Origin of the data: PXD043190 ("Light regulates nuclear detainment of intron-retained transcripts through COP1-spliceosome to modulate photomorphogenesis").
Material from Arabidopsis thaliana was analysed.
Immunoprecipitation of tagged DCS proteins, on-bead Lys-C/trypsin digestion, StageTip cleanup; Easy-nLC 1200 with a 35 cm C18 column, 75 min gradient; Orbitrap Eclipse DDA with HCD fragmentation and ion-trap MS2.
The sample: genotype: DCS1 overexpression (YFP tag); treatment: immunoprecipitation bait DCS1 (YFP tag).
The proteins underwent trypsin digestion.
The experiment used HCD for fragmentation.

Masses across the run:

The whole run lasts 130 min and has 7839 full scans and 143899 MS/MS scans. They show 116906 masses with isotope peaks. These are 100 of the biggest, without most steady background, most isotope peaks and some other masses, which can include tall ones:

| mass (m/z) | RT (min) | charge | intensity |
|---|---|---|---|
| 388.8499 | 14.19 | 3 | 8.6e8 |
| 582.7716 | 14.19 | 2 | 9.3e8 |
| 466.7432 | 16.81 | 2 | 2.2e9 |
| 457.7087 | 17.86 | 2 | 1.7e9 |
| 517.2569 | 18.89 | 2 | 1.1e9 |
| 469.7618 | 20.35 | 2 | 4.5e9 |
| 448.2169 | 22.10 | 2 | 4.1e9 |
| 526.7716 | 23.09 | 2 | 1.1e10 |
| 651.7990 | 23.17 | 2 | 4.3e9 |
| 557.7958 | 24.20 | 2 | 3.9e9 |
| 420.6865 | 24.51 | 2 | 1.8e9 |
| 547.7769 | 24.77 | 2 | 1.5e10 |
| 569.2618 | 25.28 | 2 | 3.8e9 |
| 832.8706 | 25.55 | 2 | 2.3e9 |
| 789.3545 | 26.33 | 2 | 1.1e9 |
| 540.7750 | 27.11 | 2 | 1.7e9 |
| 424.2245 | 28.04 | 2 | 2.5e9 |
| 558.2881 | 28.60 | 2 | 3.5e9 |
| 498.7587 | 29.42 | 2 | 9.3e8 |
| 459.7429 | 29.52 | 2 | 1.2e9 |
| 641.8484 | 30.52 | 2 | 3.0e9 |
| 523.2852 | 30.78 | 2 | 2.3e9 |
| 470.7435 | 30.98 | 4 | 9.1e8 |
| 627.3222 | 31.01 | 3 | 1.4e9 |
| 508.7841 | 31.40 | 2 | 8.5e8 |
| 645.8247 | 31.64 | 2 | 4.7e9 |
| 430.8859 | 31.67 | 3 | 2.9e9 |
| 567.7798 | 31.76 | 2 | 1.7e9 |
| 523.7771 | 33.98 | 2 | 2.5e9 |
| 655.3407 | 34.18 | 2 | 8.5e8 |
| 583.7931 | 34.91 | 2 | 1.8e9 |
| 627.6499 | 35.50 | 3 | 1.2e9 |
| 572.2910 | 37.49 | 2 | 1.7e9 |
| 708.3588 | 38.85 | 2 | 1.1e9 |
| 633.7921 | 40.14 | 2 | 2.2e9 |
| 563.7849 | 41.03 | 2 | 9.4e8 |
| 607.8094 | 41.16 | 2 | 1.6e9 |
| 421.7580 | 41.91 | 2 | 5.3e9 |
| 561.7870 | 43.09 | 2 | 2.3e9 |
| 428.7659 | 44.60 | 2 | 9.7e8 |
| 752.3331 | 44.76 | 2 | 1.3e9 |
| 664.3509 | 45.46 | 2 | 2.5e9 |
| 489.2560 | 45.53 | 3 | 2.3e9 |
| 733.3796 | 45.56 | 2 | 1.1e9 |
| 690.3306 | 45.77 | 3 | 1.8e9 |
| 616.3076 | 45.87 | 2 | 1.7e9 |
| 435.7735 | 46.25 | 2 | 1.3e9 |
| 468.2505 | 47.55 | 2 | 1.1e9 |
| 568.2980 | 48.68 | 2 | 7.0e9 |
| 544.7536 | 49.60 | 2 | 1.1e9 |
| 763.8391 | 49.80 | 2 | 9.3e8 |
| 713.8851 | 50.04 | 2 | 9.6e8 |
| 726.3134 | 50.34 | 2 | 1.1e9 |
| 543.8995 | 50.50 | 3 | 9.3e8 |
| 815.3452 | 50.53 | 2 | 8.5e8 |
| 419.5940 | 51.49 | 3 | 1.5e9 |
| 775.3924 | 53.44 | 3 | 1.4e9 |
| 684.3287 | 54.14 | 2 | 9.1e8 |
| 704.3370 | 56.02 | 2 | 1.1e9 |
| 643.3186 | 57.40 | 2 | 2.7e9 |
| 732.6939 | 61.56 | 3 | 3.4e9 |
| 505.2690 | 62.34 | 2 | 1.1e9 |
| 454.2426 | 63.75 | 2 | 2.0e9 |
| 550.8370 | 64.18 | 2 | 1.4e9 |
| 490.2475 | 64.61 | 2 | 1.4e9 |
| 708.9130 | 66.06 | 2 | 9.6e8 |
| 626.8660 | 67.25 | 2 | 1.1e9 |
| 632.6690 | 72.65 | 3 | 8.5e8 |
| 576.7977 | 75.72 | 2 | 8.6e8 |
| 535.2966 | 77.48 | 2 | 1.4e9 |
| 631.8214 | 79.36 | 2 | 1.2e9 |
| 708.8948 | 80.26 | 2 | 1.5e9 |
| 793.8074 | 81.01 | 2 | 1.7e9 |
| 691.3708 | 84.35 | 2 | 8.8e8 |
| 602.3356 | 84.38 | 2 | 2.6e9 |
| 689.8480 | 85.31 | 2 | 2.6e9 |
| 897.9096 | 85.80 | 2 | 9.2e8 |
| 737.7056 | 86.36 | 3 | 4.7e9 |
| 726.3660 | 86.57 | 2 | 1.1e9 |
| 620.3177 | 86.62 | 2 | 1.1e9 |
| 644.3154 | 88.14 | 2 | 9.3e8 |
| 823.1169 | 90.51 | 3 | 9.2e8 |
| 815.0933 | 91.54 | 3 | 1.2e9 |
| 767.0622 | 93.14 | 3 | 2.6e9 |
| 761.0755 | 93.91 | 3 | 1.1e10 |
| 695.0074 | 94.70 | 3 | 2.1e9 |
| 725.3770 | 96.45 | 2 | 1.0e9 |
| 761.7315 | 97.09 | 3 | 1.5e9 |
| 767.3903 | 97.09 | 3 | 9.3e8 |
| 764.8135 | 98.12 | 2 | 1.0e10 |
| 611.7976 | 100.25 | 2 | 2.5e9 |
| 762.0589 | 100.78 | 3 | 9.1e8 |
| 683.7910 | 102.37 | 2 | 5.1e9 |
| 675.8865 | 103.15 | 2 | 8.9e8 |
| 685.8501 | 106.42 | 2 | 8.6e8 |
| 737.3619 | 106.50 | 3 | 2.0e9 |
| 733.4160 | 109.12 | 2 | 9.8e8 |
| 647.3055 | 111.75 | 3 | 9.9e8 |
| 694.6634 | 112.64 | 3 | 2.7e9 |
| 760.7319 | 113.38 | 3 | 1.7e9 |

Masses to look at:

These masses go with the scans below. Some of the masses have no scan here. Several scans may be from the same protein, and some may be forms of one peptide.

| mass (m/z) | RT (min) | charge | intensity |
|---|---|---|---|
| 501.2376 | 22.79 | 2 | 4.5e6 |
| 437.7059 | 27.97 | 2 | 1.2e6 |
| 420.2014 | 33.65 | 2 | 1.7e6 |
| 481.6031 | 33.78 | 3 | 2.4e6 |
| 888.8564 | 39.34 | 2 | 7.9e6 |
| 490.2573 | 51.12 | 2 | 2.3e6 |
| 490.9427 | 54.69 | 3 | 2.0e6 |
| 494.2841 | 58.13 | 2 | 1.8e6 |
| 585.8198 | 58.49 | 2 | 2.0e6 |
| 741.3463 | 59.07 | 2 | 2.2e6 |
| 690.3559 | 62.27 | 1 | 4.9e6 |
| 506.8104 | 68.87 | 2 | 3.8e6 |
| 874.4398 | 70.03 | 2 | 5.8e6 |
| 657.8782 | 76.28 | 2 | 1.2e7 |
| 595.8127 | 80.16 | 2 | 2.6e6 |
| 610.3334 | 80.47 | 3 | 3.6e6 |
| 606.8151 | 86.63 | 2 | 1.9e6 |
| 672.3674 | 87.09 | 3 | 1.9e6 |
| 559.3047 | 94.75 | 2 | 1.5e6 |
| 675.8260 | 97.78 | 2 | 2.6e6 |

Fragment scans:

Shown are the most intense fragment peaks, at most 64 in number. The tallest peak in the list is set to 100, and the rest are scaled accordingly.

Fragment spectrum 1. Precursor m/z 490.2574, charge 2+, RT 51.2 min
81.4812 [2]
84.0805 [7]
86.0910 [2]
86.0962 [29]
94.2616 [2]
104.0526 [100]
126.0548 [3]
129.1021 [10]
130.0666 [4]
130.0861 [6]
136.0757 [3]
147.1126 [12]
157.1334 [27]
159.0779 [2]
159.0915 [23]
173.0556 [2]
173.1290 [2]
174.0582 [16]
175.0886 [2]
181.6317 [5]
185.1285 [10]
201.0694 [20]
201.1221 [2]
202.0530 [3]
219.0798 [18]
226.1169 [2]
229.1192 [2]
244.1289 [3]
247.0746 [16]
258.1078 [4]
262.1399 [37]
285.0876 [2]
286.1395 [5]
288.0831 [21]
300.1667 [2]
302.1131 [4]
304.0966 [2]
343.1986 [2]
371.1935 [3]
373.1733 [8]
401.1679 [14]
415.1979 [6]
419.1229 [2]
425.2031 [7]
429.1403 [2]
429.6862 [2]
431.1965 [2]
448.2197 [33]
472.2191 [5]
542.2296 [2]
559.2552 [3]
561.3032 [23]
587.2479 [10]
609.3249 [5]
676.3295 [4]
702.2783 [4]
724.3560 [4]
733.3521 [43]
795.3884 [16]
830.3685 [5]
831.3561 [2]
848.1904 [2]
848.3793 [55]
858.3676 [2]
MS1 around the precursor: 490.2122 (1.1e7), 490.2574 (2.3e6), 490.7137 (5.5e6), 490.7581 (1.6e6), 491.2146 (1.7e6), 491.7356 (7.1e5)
Assignments:
262.1399: y2
86.0962: imm(L/I)
157.1334: a2
795.3884: y7
147.1126: y1
185.1285: b2
129.1021: y1-H2O
425.2031: y3
84.0805: imm(K-NH3)
130.0861: y1-NH3
609.3249: y5
258.1078: internal ADA
724.3560: y6
136.0757: imm(Y)
371.1935: b4
244.1289: y2-H2O
343.1986: a4
Proposed peptides: {"ALADALYDK": 0.99}
Source protein: Monogalactosyldiacylglycerol synthase 1, chloroplastic (MGD1, O81770)
Likely interfering peptide: MDGDLWDK [z=2] - b2 247.0746, b3 304.0966, b4 419.1229, y3 448.2197, y4 561.3032, y5 676.3295, y6 733.3521, y7 848.3793

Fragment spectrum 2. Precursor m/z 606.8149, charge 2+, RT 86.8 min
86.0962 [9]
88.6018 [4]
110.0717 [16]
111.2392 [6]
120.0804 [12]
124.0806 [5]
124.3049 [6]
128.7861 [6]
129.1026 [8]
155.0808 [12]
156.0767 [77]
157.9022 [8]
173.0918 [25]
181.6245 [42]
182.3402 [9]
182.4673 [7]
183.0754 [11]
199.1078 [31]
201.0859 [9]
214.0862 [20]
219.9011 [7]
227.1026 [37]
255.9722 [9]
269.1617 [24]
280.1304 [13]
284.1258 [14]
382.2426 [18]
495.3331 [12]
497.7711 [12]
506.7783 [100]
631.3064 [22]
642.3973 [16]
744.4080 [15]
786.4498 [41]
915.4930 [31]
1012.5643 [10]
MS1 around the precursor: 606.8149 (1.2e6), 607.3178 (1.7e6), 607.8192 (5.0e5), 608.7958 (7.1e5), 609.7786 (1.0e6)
Assignments:
506.7783: y9^2
156.0767: y1
786.4498: y7
227.1026: internal PE
199.1078: internal PE-CO
915.4930: y8
173.0918: a2
269.1617: y2
631.3064: internal PEGSFI
382.2426: y3
110.0717: imm(H)
642.3973: y5
284.1258: internal PEG
280.1304: b3-H2O
495.3331: y4
120.0804: imm(F)
497.7711: y9-H2O^2
183.0754: b2-H2O
1012.5643: y9
201.0859: b2
86.0962: imm(L/I)
Proposed peptides: {"EAPEGSFILLH": 0.99}
Source protein: Aspartate aminotransferase, chloroplastic (ASP5, P46248)

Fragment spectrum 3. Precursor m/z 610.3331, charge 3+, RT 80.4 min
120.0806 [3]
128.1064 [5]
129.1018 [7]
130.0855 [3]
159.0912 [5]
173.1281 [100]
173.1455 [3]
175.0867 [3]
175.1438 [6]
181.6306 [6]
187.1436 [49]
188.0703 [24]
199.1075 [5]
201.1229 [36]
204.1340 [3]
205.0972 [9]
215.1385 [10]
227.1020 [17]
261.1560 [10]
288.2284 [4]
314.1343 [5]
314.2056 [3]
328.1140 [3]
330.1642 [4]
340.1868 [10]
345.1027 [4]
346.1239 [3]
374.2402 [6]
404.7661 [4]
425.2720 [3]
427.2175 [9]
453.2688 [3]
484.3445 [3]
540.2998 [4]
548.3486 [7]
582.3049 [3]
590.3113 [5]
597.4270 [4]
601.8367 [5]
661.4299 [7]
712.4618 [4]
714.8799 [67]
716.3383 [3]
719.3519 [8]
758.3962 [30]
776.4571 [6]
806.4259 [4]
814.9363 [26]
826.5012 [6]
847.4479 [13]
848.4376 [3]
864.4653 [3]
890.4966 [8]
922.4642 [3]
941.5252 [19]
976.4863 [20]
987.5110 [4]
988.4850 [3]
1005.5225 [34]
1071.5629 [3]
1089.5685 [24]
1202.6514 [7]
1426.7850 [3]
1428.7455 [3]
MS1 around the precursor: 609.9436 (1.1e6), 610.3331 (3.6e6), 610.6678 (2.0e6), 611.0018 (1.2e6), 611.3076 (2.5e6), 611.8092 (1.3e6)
Assignments:
173.1281: a2
714.8799: y13^2
201.1229: b2
758.3962: y14^2
814.9363: y15^2
1089.5685: y10
976.4863: y9
227.1020: internal PE
847.4479: y8
340.1868: internal PEI
261.1560: y3
427.2175: internal LSPE
719.3519: y7
1202.6514: y11
129.1018: y1-H2O
374.2402: y4
314.1343: internal SPE
199.1075: internal PE-CO
590.3113: y6
601.8367: y11^2
806.4259: y15-NH3^2
330.1642: internal SEI
1428.7455: y13
314.2056: b3
346.1239: internal ESE
864.4653: y16^2
204.1340: y2
1071.5629: y10-H2O
453.2688: internal PEII
130.0855: y1-NH3
328.1140: internal ESE-H2O
Proposed peptides: {"TVLSPEIIEKESEIGGK": 0.99}
Source protein: ATP synthase subunit gamma, mitochondrial (ATPC, Q96250)

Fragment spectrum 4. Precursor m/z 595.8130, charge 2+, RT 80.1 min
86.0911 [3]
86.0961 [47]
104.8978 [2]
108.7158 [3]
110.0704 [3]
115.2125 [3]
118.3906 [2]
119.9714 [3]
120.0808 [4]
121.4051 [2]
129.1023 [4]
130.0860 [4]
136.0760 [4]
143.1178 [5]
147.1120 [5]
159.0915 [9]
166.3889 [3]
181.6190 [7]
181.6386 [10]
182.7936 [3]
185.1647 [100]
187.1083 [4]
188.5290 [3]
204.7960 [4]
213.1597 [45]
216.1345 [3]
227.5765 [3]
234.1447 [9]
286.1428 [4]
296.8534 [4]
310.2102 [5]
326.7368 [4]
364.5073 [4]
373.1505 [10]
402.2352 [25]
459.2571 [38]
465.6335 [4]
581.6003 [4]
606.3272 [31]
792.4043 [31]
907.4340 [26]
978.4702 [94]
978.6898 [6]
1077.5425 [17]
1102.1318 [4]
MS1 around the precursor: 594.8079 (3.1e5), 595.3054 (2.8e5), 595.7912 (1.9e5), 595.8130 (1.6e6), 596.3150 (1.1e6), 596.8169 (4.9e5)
Assignments:
185.1647: a2
978.4702: y9
86.0961: imm(L/I)
213.1597: b2
459.2571: y5
792.4043: y7
606.3272: y6
907.4340: y8
402.2352: y4
1077.5425: y10
373.1505: internal ADW
159.0915: imm(W)
234.1447: y2
147.1120: y1
129.1023: y1-H2O
286.1428: internal VAD
130.0860: y1-NH3
120.0808: imm(F)
216.1345: y2-H2O
Proposed peptides: {"IVADWFGPASK": 0.99}
Source protein: Monogalactosyldiacylglycerol synthase 1, chloroplastic (MGD1, O81770)

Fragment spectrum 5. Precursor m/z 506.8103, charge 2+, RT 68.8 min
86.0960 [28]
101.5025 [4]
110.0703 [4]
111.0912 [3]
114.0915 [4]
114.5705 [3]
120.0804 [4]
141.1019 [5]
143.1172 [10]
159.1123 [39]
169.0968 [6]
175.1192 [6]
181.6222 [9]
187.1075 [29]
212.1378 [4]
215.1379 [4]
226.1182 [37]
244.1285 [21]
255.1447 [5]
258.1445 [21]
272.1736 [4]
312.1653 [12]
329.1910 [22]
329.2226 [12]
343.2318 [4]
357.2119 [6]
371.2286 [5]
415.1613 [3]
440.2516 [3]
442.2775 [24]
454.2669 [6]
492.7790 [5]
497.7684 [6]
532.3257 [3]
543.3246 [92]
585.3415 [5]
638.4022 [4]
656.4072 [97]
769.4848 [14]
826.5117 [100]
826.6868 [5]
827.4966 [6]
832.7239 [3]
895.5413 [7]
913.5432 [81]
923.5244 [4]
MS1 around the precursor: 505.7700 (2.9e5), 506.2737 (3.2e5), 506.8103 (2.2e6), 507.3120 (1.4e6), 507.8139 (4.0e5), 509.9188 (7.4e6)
Assignments:
826.5117: y8
656.4072: y6
543.3246: y5
913.5432: y9
159.1123: a2
226.1182: b3-H2O
187.1075: b2
86.0960: imm(L/I)
442.2775: y4
329.1910: y3
258.1445: internal SGL
244.1285: b3
769.4848: y7
312.1653: y3-NH3
895.5413: y9-H2O
169.0968: b2-H2O
175.1192: y1
357.2119: b4
371.2286: internal SGLL
255.1447: y2-NH3
272.1736: y2
638.4022: y6-H2O
215.1379: internal LT
Proposed peptides: {"VSGLLTIGPR": 0.99}
Source protein: ATP-citrate synthase beta chain protein 1 (ACLB-1, Q9C522) (or a close relative)

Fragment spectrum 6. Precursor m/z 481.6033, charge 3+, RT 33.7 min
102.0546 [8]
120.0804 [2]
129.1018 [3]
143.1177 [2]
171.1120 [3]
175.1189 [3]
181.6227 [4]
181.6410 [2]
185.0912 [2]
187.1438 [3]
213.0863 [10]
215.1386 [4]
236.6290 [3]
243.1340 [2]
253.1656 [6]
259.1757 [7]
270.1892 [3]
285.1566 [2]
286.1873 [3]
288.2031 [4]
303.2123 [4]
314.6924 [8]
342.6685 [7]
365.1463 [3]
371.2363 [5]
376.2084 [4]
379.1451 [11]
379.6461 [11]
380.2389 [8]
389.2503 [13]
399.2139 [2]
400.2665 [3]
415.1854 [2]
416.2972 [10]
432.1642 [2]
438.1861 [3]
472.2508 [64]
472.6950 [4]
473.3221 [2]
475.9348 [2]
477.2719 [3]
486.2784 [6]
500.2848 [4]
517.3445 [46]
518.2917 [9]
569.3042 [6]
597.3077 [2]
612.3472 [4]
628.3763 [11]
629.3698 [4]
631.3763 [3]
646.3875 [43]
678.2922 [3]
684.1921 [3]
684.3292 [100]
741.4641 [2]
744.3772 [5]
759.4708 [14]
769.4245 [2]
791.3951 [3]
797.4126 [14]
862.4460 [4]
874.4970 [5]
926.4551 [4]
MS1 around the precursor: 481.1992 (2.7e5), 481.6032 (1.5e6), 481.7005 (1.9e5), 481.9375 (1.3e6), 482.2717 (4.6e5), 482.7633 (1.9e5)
Assignments:
684.3292: b6
472.2508: b4
517.3445: y4
646.3875: y5
759.4708: y6
797.4126: b7
628.3763: y5-H2O
213.0863: internal DP
416.2972: y3
314.6924: y5-H2O^2
102.0546: imm(E)
380.2389: y6^2
259.1757: y4^2
342.6685: b6^2
569.3042: b5
253.1656: b2-NH3
486.2784: y8^2
874.4970: y7
371.2363: y6-H2O^2
215.1386: internal TL
303.2123: y2
500.2848: internal ETLR
926.4551: b8
477.2719: y8-H2O^2
236.6290: b4^2
286.1873: y2-NH3
270.1892: b2
129.1018: y1-H2O
187.1438: internal TL-CO
399.2139: b7^2
741.4641: y6-H2O
185.0912: internal DP-CO
243.1340: internal LE
285.1566: b5^2
Proposed peptides: {"IRSDPDLETLRK": 0.99}
Source protein: Protein MET1, chloroplastic (MET1, Q94BS2)

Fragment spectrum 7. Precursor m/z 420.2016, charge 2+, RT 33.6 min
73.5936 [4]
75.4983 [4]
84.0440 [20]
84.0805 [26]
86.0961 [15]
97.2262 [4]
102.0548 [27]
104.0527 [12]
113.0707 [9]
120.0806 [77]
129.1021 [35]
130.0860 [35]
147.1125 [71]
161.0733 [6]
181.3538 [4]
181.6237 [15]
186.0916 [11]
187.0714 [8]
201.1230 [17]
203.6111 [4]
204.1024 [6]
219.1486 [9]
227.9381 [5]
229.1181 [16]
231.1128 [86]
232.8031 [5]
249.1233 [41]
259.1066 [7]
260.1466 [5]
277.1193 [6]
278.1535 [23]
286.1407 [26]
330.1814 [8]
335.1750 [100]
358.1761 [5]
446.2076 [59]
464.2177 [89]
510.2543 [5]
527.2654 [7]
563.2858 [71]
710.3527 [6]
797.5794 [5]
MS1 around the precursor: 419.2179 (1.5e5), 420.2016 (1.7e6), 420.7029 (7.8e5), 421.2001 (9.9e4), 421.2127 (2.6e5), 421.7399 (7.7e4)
Assignments:
335.1750: y3
464.2177: y4
120.0806: imm(F)
147.1125: y1
563.2858: y5
446.2076: y4-H2O
249.1233: a2
129.1021: y1-H2O
130.0860: y1-NH3
102.0548: a1
84.0805: imm(K-NH3)
286.1407: internal VEG
278.1535: y2
84.0440: imm(E-H2O)
201.1230: internal VE-CO
229.1181: internal VE
104.0527: imm(M)
187.0714: internal EG
259.1066: b2-H2O
277.1193: b2
710.3527: y6
358.1761: b3-H2O
Proposed peptides: {"EFVEGMK": 0.99}
Source protein: ATP-citrate synthase beta chain protein 1 (ACLB-1, Q9C522) (or a close relative)

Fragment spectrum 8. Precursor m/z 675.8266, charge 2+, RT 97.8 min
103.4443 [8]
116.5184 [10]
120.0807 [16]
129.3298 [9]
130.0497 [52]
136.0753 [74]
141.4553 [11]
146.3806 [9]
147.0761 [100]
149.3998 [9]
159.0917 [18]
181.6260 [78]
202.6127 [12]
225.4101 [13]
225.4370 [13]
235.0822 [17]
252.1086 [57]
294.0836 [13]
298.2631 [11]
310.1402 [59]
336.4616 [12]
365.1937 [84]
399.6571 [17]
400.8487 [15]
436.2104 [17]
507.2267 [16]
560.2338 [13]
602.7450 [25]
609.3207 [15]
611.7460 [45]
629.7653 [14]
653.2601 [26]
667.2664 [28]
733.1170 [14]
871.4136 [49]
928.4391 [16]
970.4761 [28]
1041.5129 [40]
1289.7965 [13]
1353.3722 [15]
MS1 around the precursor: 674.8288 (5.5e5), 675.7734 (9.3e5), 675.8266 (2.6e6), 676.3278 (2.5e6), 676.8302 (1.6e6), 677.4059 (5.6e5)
Assignments:
147.0761: y1
365.1937: b3
136.0753: imm(Y)
310.1402: y2
252.1086: b2
130.0497: y1-NH3
871.4136: b7
1041.5129: b9
970.4761: b8
436.2104: b7^2
235.0822: b2-NH3
507.2267: internal PFFD
120.0807: imm(F)
609.3207: b5
Proposed peptides: {"NHIPFFDVAYQ": 0.99}
Source protein: Aspartate aminotransferase, chloroplastic (ASP5, P46248)

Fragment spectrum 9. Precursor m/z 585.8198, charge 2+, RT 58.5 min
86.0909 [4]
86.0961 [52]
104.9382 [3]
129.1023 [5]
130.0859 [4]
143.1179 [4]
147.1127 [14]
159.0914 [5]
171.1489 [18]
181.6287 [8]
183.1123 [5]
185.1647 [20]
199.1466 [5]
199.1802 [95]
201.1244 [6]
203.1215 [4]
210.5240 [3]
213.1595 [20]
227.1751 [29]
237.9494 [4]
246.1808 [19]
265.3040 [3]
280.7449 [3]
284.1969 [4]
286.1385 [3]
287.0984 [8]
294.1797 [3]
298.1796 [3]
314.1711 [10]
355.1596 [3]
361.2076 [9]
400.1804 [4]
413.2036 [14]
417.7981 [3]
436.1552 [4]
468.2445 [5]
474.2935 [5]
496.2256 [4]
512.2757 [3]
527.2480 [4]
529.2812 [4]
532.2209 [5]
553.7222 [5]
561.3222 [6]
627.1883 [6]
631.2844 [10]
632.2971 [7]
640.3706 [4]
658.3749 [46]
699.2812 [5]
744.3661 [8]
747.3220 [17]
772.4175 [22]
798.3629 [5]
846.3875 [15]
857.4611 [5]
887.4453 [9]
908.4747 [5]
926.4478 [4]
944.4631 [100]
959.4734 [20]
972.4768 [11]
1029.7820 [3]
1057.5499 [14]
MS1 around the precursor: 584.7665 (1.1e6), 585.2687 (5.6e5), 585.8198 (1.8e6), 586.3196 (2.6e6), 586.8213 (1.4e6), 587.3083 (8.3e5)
Assignments:
944.4631: y9
199.1802: a2
86.0961: imm(L/I)
658.3749: y6
227.1751: b2
772.4175: y7
246.1808: y2
413.2036: internal PSID
1057.5499: y10
147.1127: y1
887.4453: y8
361.2076: y3
287.0984: internal GDN
561.3222: y5
201.1244: internal SI
129.1023: y1-H2O
474.2935: y4
183.1123: internal SI-H2O
130.0859: y1-NH3
529.2812: y10^2
640.3706: y6-H2O
284.1969: b3
400.1804: internal LGDN
926.4478: y9-H2O
286.1385: internal LGD
Proposed peptides: {"LLGDNPSIDVK": 0.99}
Source protein: ATP synthase subunit gamma, mitochondrial (ATPC, Q96250)

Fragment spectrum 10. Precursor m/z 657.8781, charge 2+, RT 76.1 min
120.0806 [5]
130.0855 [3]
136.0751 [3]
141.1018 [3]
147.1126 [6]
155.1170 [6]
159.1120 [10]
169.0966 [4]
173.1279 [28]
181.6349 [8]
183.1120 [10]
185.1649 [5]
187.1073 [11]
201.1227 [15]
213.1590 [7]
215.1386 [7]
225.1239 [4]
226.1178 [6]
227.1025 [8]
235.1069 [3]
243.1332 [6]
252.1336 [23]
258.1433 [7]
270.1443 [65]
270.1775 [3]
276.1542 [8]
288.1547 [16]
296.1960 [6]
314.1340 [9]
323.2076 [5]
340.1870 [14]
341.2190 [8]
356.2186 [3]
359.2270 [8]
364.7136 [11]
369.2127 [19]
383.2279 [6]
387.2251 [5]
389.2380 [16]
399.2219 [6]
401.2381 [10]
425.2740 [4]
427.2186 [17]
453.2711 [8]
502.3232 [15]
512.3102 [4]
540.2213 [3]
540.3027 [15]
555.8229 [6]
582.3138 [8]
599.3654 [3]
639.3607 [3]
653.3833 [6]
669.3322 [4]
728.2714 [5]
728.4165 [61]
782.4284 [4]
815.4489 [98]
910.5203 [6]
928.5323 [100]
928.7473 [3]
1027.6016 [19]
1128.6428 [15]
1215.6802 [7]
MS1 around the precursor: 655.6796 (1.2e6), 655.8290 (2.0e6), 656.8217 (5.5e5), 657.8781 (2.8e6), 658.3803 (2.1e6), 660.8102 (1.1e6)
Assignments:
928.5323: y8
815.4489: y7
270.1443: b3-H2O
728.4165: y6
173.1279: internal TV-CO
1027.6016: y9
369.2127: b4-H2O
427.2186: internal LSPE
288.1547: b3
389.2380: y3
201.1227: internal TV
502.3232: y4
1128.6428: y10
340.1870: internal PEI
187.1073: b2
364.7136: y6^2
159.1120: a2
183.1120: internal TV-H2O
401.2381: internal STVL
314.1340: internal SPE
453.2711: internal PEII
359.2270: a4
227.1025: internal PE
582.3138: internal PEIIE
276.1542: y2
1215.6802: y11
213.1590: internal VL
215.1386: internal EI-CO
258.1433: y2-H2O
910.5203: y8-H2O
555.8229: y10-H2O^2
243.1332: internal EI
399.2219: y7-H2O^2
147.1126: y1
387.2251: b4
185.1649: internal VL-CO
169.0966: b2-H2O
225.1239: internal EI-H2O
130.0855: y1-NH3
356.2186: internal EII
Proposed peptides: {"VSTVLSPEIIEK": 0.99}
Source protein: ATP synthase subunit gamma, mitochondrial (ATPC, Q96250)

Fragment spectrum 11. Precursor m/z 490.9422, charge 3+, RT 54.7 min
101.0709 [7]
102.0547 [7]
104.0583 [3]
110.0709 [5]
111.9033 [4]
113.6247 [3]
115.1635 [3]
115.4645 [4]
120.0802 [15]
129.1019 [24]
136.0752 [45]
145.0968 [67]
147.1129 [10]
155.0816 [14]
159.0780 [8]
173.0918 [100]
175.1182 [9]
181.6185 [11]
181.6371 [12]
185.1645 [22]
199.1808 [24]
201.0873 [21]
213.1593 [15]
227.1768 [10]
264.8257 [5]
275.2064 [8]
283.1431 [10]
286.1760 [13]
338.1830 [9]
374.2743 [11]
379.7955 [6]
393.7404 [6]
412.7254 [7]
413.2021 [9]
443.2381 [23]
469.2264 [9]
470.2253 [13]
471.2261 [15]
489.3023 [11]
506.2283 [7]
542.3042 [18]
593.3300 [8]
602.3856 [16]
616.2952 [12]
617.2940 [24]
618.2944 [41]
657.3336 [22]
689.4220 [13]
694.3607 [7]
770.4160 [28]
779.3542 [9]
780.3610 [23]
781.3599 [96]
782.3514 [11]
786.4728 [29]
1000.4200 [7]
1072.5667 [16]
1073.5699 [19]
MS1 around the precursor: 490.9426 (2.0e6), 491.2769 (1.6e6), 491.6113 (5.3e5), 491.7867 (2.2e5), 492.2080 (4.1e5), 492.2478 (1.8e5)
Assignments:
173.0918: b2
145.0968: a2
786.4728: y7
129.1019: y1-H2O
1073.5699: y10 isotope
1072.5667: y10
602.3856: y5
155.0816: b2-H2O
286.1760: b3
689.4220: y6
489.3023: y4
374.2743: y3
147.1129: y1
413.2021: internal PSID
593.3300: y11^2
275.2064: y2
393.7404: y7^2
Proposed peptides: {"TALLGDNPSIDVKK": 0.99}
Source protein: ATP synthase subunit gamma, mitochondrial (ATPC, Q96250)

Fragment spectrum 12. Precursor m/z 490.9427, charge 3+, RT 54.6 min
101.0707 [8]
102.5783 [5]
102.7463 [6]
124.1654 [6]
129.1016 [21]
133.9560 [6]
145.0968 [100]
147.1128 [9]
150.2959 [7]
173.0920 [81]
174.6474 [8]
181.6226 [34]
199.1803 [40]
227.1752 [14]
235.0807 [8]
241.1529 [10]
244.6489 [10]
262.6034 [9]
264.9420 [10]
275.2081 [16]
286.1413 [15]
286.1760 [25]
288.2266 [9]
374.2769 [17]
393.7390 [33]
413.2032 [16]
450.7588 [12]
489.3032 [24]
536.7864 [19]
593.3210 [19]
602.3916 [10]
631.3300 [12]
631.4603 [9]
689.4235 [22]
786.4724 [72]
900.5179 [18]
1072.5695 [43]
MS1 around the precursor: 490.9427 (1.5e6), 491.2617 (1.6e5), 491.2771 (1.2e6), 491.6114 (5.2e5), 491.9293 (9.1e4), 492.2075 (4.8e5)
Same precursor as scan 11 and at about the same time. Shared peaks include scan 11's y3, y4, y5, y6, y7, y7^2, y10 and y11^2.
Assignments:
145.0968: a2
173.0920: b2
786.4724: y7
1072.5695: y10
199.1803: internal LL-CO
393.7390: y7^2
286.1760: b3
489.3032: y4
689.4235: y6
129.1016: y1-H2O
536.7864: y10^2
593.3210: y11^2
900.5179: y8
374.2769: y3
275.2081: y2
413.2032: internal PSID
286.1413: internal LGD
227.1752: internal LL
450.7588: y8^2
602.3916: y5
147.1128: y1
Proposed peptides: {"TALLGDNPSIDVKK": 0.99}
Source protein: ATP synthase subunit gamma, mitochondrial (ATPC, Q96250)

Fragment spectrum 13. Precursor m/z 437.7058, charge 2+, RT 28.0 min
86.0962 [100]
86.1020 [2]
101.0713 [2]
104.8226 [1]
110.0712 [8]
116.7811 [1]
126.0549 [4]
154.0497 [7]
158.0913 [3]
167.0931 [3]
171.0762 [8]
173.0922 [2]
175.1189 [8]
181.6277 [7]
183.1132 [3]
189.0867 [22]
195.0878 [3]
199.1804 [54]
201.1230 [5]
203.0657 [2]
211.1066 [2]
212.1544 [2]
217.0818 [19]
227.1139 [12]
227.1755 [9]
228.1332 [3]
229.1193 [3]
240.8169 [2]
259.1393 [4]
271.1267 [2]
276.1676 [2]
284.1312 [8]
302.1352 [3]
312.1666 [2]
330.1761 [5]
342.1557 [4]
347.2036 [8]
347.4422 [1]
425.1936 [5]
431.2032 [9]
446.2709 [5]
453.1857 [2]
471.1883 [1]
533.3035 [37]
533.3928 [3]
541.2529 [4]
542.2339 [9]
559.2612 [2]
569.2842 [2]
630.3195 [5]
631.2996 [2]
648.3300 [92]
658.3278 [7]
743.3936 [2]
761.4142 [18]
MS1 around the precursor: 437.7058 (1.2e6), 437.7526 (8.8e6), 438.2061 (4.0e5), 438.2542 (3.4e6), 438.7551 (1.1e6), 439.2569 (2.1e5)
Assignments:
189.0867: a2
217.0818: b2
227.1139: y2
431.2032: y4
542.2339: y5-NH3
284.1312: y3
110.0712: imm(H)
658.3278: y6
559.2612: y5
101.0713: imm(Q)
Proposed peptides: {"SEVQFGHA": 0.99}
Source protein: ATP-citrate synthase beta chain protein 1 (ACLB-1, Q9C522) (or a close relative)

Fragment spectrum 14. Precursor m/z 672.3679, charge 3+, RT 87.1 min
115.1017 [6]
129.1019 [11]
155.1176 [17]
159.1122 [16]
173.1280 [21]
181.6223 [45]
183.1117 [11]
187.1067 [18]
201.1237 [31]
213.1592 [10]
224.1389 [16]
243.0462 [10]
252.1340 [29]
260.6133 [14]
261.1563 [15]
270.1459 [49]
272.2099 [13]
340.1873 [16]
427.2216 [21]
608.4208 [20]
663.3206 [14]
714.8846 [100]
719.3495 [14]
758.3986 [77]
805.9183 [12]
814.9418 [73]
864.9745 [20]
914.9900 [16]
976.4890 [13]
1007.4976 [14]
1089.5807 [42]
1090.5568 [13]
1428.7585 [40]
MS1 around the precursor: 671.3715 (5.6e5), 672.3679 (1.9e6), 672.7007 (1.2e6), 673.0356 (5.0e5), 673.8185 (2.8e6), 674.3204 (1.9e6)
Against scan 3, this peptide measures about 186.10 Da heavier. Recurring here: scan 3's y3, y7, y9, y10, y13, y13^2, y14^2 and y15^2.
Assignments:
714.8846: y13^2
758.3986: y14^2
814.9418: y15^2
270.1459: b3-H2O
1089.5807: y10
1428.7585: y13
201.1237: internal TV
173.1280: internal TV-CO
427.2216: internal LSPE
187.1067: b2
914.9900: y17^2
159.1122: a2
340.1873: internal PEI
261.1563: y3
719.3495: y7
976.4890: y9
129.1019: y1-H2O
183.1117: internal TV-H2O
213.1592: internal VL
Proposed peptides: {"VSTVLSPEIIEKESEIGGK": 0.90}
Source protein: ATP synthase subunit gamma, mitochondrial (ATPC, Q96250)

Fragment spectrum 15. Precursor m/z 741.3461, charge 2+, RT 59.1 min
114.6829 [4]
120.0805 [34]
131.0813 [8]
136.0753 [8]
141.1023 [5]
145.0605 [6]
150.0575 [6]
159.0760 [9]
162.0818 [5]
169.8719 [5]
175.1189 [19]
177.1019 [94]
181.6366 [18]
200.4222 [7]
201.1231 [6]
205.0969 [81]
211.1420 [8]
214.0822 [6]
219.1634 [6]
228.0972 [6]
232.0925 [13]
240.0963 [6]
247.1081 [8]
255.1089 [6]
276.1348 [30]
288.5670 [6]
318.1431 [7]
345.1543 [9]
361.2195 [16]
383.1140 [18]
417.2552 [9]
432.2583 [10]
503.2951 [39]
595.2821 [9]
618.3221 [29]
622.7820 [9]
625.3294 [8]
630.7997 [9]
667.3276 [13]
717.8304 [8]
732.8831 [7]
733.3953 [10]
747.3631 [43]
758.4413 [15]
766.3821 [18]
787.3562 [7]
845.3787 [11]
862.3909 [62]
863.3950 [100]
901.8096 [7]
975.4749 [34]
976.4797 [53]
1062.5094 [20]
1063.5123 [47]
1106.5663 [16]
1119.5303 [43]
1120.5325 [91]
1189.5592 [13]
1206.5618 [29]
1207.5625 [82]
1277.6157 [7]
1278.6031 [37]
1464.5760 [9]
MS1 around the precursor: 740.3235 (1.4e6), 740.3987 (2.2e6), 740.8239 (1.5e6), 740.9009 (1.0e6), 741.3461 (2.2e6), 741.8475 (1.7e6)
Assignments:
177.1019: a2
205.0969: b2
862.3909: y8
1119.5303: y11
747.3631: y7
503.2951: y5
975.4749: y9
120.0805: imm(F)
276.1348: b3
1206.5618: y12
618.3221: y6
1062.5094: y10
175.1189: y1
361.2195: y3
232.0925: internal SGS
432.2583: y4
345.1543: b4-H2O
159.0760: internal AS
131.0813: internal AS-CO
145.0605: internal SG
201.1231: internal SL
214.0822: internal SGS-H2O
Proposed peptides: {"GFASGSLDEDAASVR": 0.99}
Source protein: Aspartate aminotransferase, chloroplastic (ASP5, P46248)

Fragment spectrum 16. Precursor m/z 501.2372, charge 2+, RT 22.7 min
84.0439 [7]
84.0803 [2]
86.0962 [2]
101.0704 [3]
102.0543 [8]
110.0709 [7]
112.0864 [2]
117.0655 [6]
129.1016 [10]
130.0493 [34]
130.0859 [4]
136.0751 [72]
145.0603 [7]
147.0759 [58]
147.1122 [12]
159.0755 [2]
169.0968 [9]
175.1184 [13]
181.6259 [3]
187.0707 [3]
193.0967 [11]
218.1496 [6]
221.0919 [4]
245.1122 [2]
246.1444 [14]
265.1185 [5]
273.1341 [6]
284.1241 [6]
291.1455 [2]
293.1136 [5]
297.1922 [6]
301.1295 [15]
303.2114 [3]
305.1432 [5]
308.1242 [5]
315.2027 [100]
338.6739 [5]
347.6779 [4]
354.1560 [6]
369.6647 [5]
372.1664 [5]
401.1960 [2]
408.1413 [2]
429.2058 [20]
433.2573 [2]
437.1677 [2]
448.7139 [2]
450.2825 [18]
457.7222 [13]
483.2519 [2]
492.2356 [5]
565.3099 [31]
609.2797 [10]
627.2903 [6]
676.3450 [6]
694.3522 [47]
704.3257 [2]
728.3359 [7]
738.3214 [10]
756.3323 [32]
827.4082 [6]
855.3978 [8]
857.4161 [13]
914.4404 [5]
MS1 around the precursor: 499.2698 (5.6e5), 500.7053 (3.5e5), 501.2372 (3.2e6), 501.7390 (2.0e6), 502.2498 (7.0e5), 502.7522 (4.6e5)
Assignments:
136.0751: imm(Y)
694.3522: y5
565.3099: y4
429.2058: y6^2
450.2825: y3
457.7222: y7^2
857.4161: y6
175.1184: y1
102.0543: imm(E)
145.0603: b2
84.0439: imm(E-H2O)
676.3450: y5-H2O
117.0655: a2
308.1242: b3
914.4404: y7
492.2356: p-H2O^2
338.6739: y5-H2O^2
347.6779: y5^2
303.2114: y2
433.2573: y3-NH3
437.1677: b4
408.1413: internal YED
84.0803: imm(K-NH3)
448.7139: y7-H2O^2
112.0864: imm(R-NH3)
Proposed peptides: {"SGYEDFKR": 0.99}
Source protein: Protein MET1, chloroplastic (MET1, Q94BS2)

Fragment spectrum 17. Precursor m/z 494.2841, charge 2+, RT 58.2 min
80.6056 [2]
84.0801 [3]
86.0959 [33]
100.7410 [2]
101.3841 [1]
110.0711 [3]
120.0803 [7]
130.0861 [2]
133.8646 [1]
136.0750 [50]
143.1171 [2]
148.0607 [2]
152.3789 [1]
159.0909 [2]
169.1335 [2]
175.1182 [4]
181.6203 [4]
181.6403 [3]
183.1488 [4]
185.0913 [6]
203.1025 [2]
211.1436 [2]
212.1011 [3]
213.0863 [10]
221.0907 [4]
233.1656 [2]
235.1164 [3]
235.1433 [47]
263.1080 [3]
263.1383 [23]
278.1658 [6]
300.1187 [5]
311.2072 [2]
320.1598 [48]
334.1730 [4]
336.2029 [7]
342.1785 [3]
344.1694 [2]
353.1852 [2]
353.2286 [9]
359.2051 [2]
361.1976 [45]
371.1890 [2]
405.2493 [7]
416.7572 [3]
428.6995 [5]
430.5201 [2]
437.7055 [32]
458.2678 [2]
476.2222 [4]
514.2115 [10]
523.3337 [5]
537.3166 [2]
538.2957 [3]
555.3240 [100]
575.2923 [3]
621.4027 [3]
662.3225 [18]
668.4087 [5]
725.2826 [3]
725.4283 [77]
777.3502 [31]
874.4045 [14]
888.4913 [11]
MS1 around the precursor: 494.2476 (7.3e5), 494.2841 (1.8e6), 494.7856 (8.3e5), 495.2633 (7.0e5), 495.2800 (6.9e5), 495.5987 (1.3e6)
Assignments:
555.3240: y5
725.4283: y7
136.0750: imm(Y)
320.1598: b3
235.1433: a2
86.0959: imm(L/I)
263.1383: b2
888.4913: y8
353.2286: internal PVR
185.0913: y2-H2O
278.1658: y5^2
668.4087: y6
183.1488: internal LP-CO
221.0907: internal YG
334.1730: internal YGL
538.2957: y5-NH3
342.1785: y3-NH3
203.1025: y2
359.2051: y3
537.3166: y5-H2O
458.2678: y4
211.1436: internal LP
Proposed peptides: {"VYGLPVRPS": 0.99}
Source protein: Monogalactosyldiacylglycerol synthase 1, chloroplastic (MGD1, O81770)

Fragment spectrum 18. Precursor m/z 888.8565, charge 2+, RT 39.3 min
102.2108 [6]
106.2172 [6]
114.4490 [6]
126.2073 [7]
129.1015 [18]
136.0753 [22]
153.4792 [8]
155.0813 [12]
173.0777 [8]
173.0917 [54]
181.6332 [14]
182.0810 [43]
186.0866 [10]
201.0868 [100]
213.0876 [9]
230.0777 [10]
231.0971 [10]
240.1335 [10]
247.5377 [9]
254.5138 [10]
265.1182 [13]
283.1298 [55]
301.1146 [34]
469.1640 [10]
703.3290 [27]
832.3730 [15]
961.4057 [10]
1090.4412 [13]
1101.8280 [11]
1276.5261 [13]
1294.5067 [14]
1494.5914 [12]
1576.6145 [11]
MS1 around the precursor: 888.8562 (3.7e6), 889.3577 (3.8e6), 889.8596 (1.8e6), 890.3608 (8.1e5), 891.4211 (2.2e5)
Assignments:
201.0868: b2
283.1298: y2
173.0917: a2
182.0810: y1
301.1146: internal AGGD
703.3290: y5
136.0753: imm(Y)
832.3730: y6
1276.5261: y10
1090.4412: y8
265.1182: y2-H2O
1494.5914: b14
1576.6145: y14
231.0971: internal ET
961.4057: y7
230.0777: internal GGD
186.0866: internal AGG
213.0876: internal ET-H2O
Proposed peptides: {"AEAGGDGEEEEKYETY": 0.99}
Source protein: Protein MET1, chloroplastic (MET1, Q94BS2)

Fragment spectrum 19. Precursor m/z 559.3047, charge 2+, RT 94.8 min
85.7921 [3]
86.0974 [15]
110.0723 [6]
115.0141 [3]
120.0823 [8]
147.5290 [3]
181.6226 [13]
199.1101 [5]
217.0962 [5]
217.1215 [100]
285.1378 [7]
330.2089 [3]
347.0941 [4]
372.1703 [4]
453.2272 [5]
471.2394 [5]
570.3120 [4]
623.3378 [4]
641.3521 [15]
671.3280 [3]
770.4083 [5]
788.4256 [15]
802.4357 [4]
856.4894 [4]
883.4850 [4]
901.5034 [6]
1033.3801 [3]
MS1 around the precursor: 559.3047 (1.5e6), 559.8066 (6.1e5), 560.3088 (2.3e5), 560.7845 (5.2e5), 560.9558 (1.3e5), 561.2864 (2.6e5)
Assignments:
217.1215: y2
788.4256: b7
86.0974: imm(L/I)
641.3521: b6
120.0823: imm(F)
285.1378: b2
901.5034: b8
110.0723: imm(H)
199.1101: y2-H2O
770.4083: b7-H2O
453.2272: b4-H2O
471.2394: b4
372.1703: b3
570.3120: b5
623.3378: b6-H2O
883.4850: b8-H2O
330.2089: y3
Proposed peptides: {"FHSVVAFLPT": 0.99}
Source protein: ATP synthase subunit gamma, mitochondrial (ATPC, Q96250)

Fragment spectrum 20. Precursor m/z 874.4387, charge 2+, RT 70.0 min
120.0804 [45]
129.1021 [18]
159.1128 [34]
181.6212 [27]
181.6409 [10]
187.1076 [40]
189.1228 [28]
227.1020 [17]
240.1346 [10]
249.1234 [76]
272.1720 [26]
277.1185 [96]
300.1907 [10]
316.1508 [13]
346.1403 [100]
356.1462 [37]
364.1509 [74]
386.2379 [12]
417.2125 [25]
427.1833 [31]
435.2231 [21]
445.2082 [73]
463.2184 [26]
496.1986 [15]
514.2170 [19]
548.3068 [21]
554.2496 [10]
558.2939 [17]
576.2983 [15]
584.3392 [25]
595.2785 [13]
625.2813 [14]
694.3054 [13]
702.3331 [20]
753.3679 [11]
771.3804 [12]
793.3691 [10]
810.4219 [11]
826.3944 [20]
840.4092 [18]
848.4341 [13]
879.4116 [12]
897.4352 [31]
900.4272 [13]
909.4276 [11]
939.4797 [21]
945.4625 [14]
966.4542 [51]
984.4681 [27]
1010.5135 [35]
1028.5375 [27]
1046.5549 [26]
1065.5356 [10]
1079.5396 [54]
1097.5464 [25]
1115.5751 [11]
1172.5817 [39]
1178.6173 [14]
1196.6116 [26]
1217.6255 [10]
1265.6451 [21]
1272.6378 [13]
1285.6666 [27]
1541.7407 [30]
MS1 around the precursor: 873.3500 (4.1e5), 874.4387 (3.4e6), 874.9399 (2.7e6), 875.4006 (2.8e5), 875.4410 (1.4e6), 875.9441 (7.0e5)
Assignments:
346.1403: b3-H2O
277.1185: b2
249.1234: a2
364.1509: b3
445.2082: b4-H2O
120.0804: imm(F)
187.1076: internal SV
1172.5817: y12
356.1462: internal PEE
1010.5135: y10-H2O
159.1128: internal SV-CO
427.1833: internal PEEA
1541.7407: b15-H2O
189.1228: y2
1285.6666: y13
1028.5375: y10
1046.5549: b10
463.2184: b4
1097.5464: y11-H2O
435.2231: a4
548.3068: a5
702.3331: y7
514.2170: internal PEEAS
558.2939: b5-H2O
227.1020: internal PE
576.2983: b5
625.2813: internal PTPEEA
316.1508: internal ESV
1272.6378: b12
900.4272: y9
771.3804: b15-H2O^2
386.2379: internal LGSK
1115.5751: y11
300.1907: internal SVL
554.2496: internal PTPEE
Proposed peptides: {"FESVLGSKPTPEEASVA": 0.99}
Source protein: Protein MET1, chloroplastic (MET1, Q94BS2)

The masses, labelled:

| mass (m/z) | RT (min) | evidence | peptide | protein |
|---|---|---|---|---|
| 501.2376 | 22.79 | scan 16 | SGYEDFKR | MET1 |
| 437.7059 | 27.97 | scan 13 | SEVQFGHA | ACLB-1 (or a close relative) |
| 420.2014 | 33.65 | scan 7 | EFVEGMK | ACLB-1 (or a close relative) |
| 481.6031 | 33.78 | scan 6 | IRSDPDLETLRK | MET1 |
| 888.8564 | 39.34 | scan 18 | AEAGGDGEEEEKYETY | MET1 |
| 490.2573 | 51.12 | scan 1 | ALADALYDK | MGD1 |
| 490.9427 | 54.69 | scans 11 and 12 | TALLGDNPSIDVKK | ATPC |
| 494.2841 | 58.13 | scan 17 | VYGLPVRPS | MGD1 |
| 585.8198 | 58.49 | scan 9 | LLGDNPSIDVK | ATPC |
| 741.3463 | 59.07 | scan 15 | GFASGSLDEDAASVR | ASP5 |
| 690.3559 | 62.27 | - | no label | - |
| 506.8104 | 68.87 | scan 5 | VSGLLTIGPR | ACLB-1 (or a close relative) |
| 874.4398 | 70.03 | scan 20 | FESVLGSKPTPEEASVA | MET1 |
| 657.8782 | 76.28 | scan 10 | VSTVLSPEIIEK | ATPC |
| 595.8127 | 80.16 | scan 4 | IVADWFGPASK | MGD1 |
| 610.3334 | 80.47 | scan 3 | TVLSPEIIEKESEIGGK | ATPC |
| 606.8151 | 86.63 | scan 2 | EAPEGSFILLH | ASP5 |
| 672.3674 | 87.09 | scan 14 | VSTVLSPEIIEKESEIGGK | ATPC |
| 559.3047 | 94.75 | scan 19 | FHSVVAFLPT | ATPC |
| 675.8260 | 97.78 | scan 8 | NHIPFFDVAYQ | ASP5 |

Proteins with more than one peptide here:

- Scans 1, 4 and 17: 3 peptides of Monogalactosyldiacylglycerol synthase 1, chloroplastic (MGD1, O81770). These scans cover residues 318-326, 368-376 and 481-491 of its 533 residues.
- Scans 2, 8 and 15: 3 peptides of Aspartate aminotransferase, chloroplastic (ASP5, P46248). These scans cover residues 219-229 and 256-281 of its 453 residues.
- Scans 3, 9, 10, 11, 12, 14 and 19: 6 peptides of ATP synthase subunit gamma, mitochondrial (ATPC, Q96250). These scans cover residues 91-104 and 203-231 of its 325 residues.
- Scans 5, 7 and 13: 3 peptides of ATP-citrate synthase beta chain protein 1 (ACLB-1, Q9C522). These scans cover residues 267-274, 438-447 and 471-477 of its 608 residues. Each could also come from a close relative.
- Scans 6, 16, 18 and 20: 4 peptides of Protein MET1, chloroplastic (MET1, Q94BS2). These scans cover residues 74-89, 240-256 and 283-302 of its 335 residues.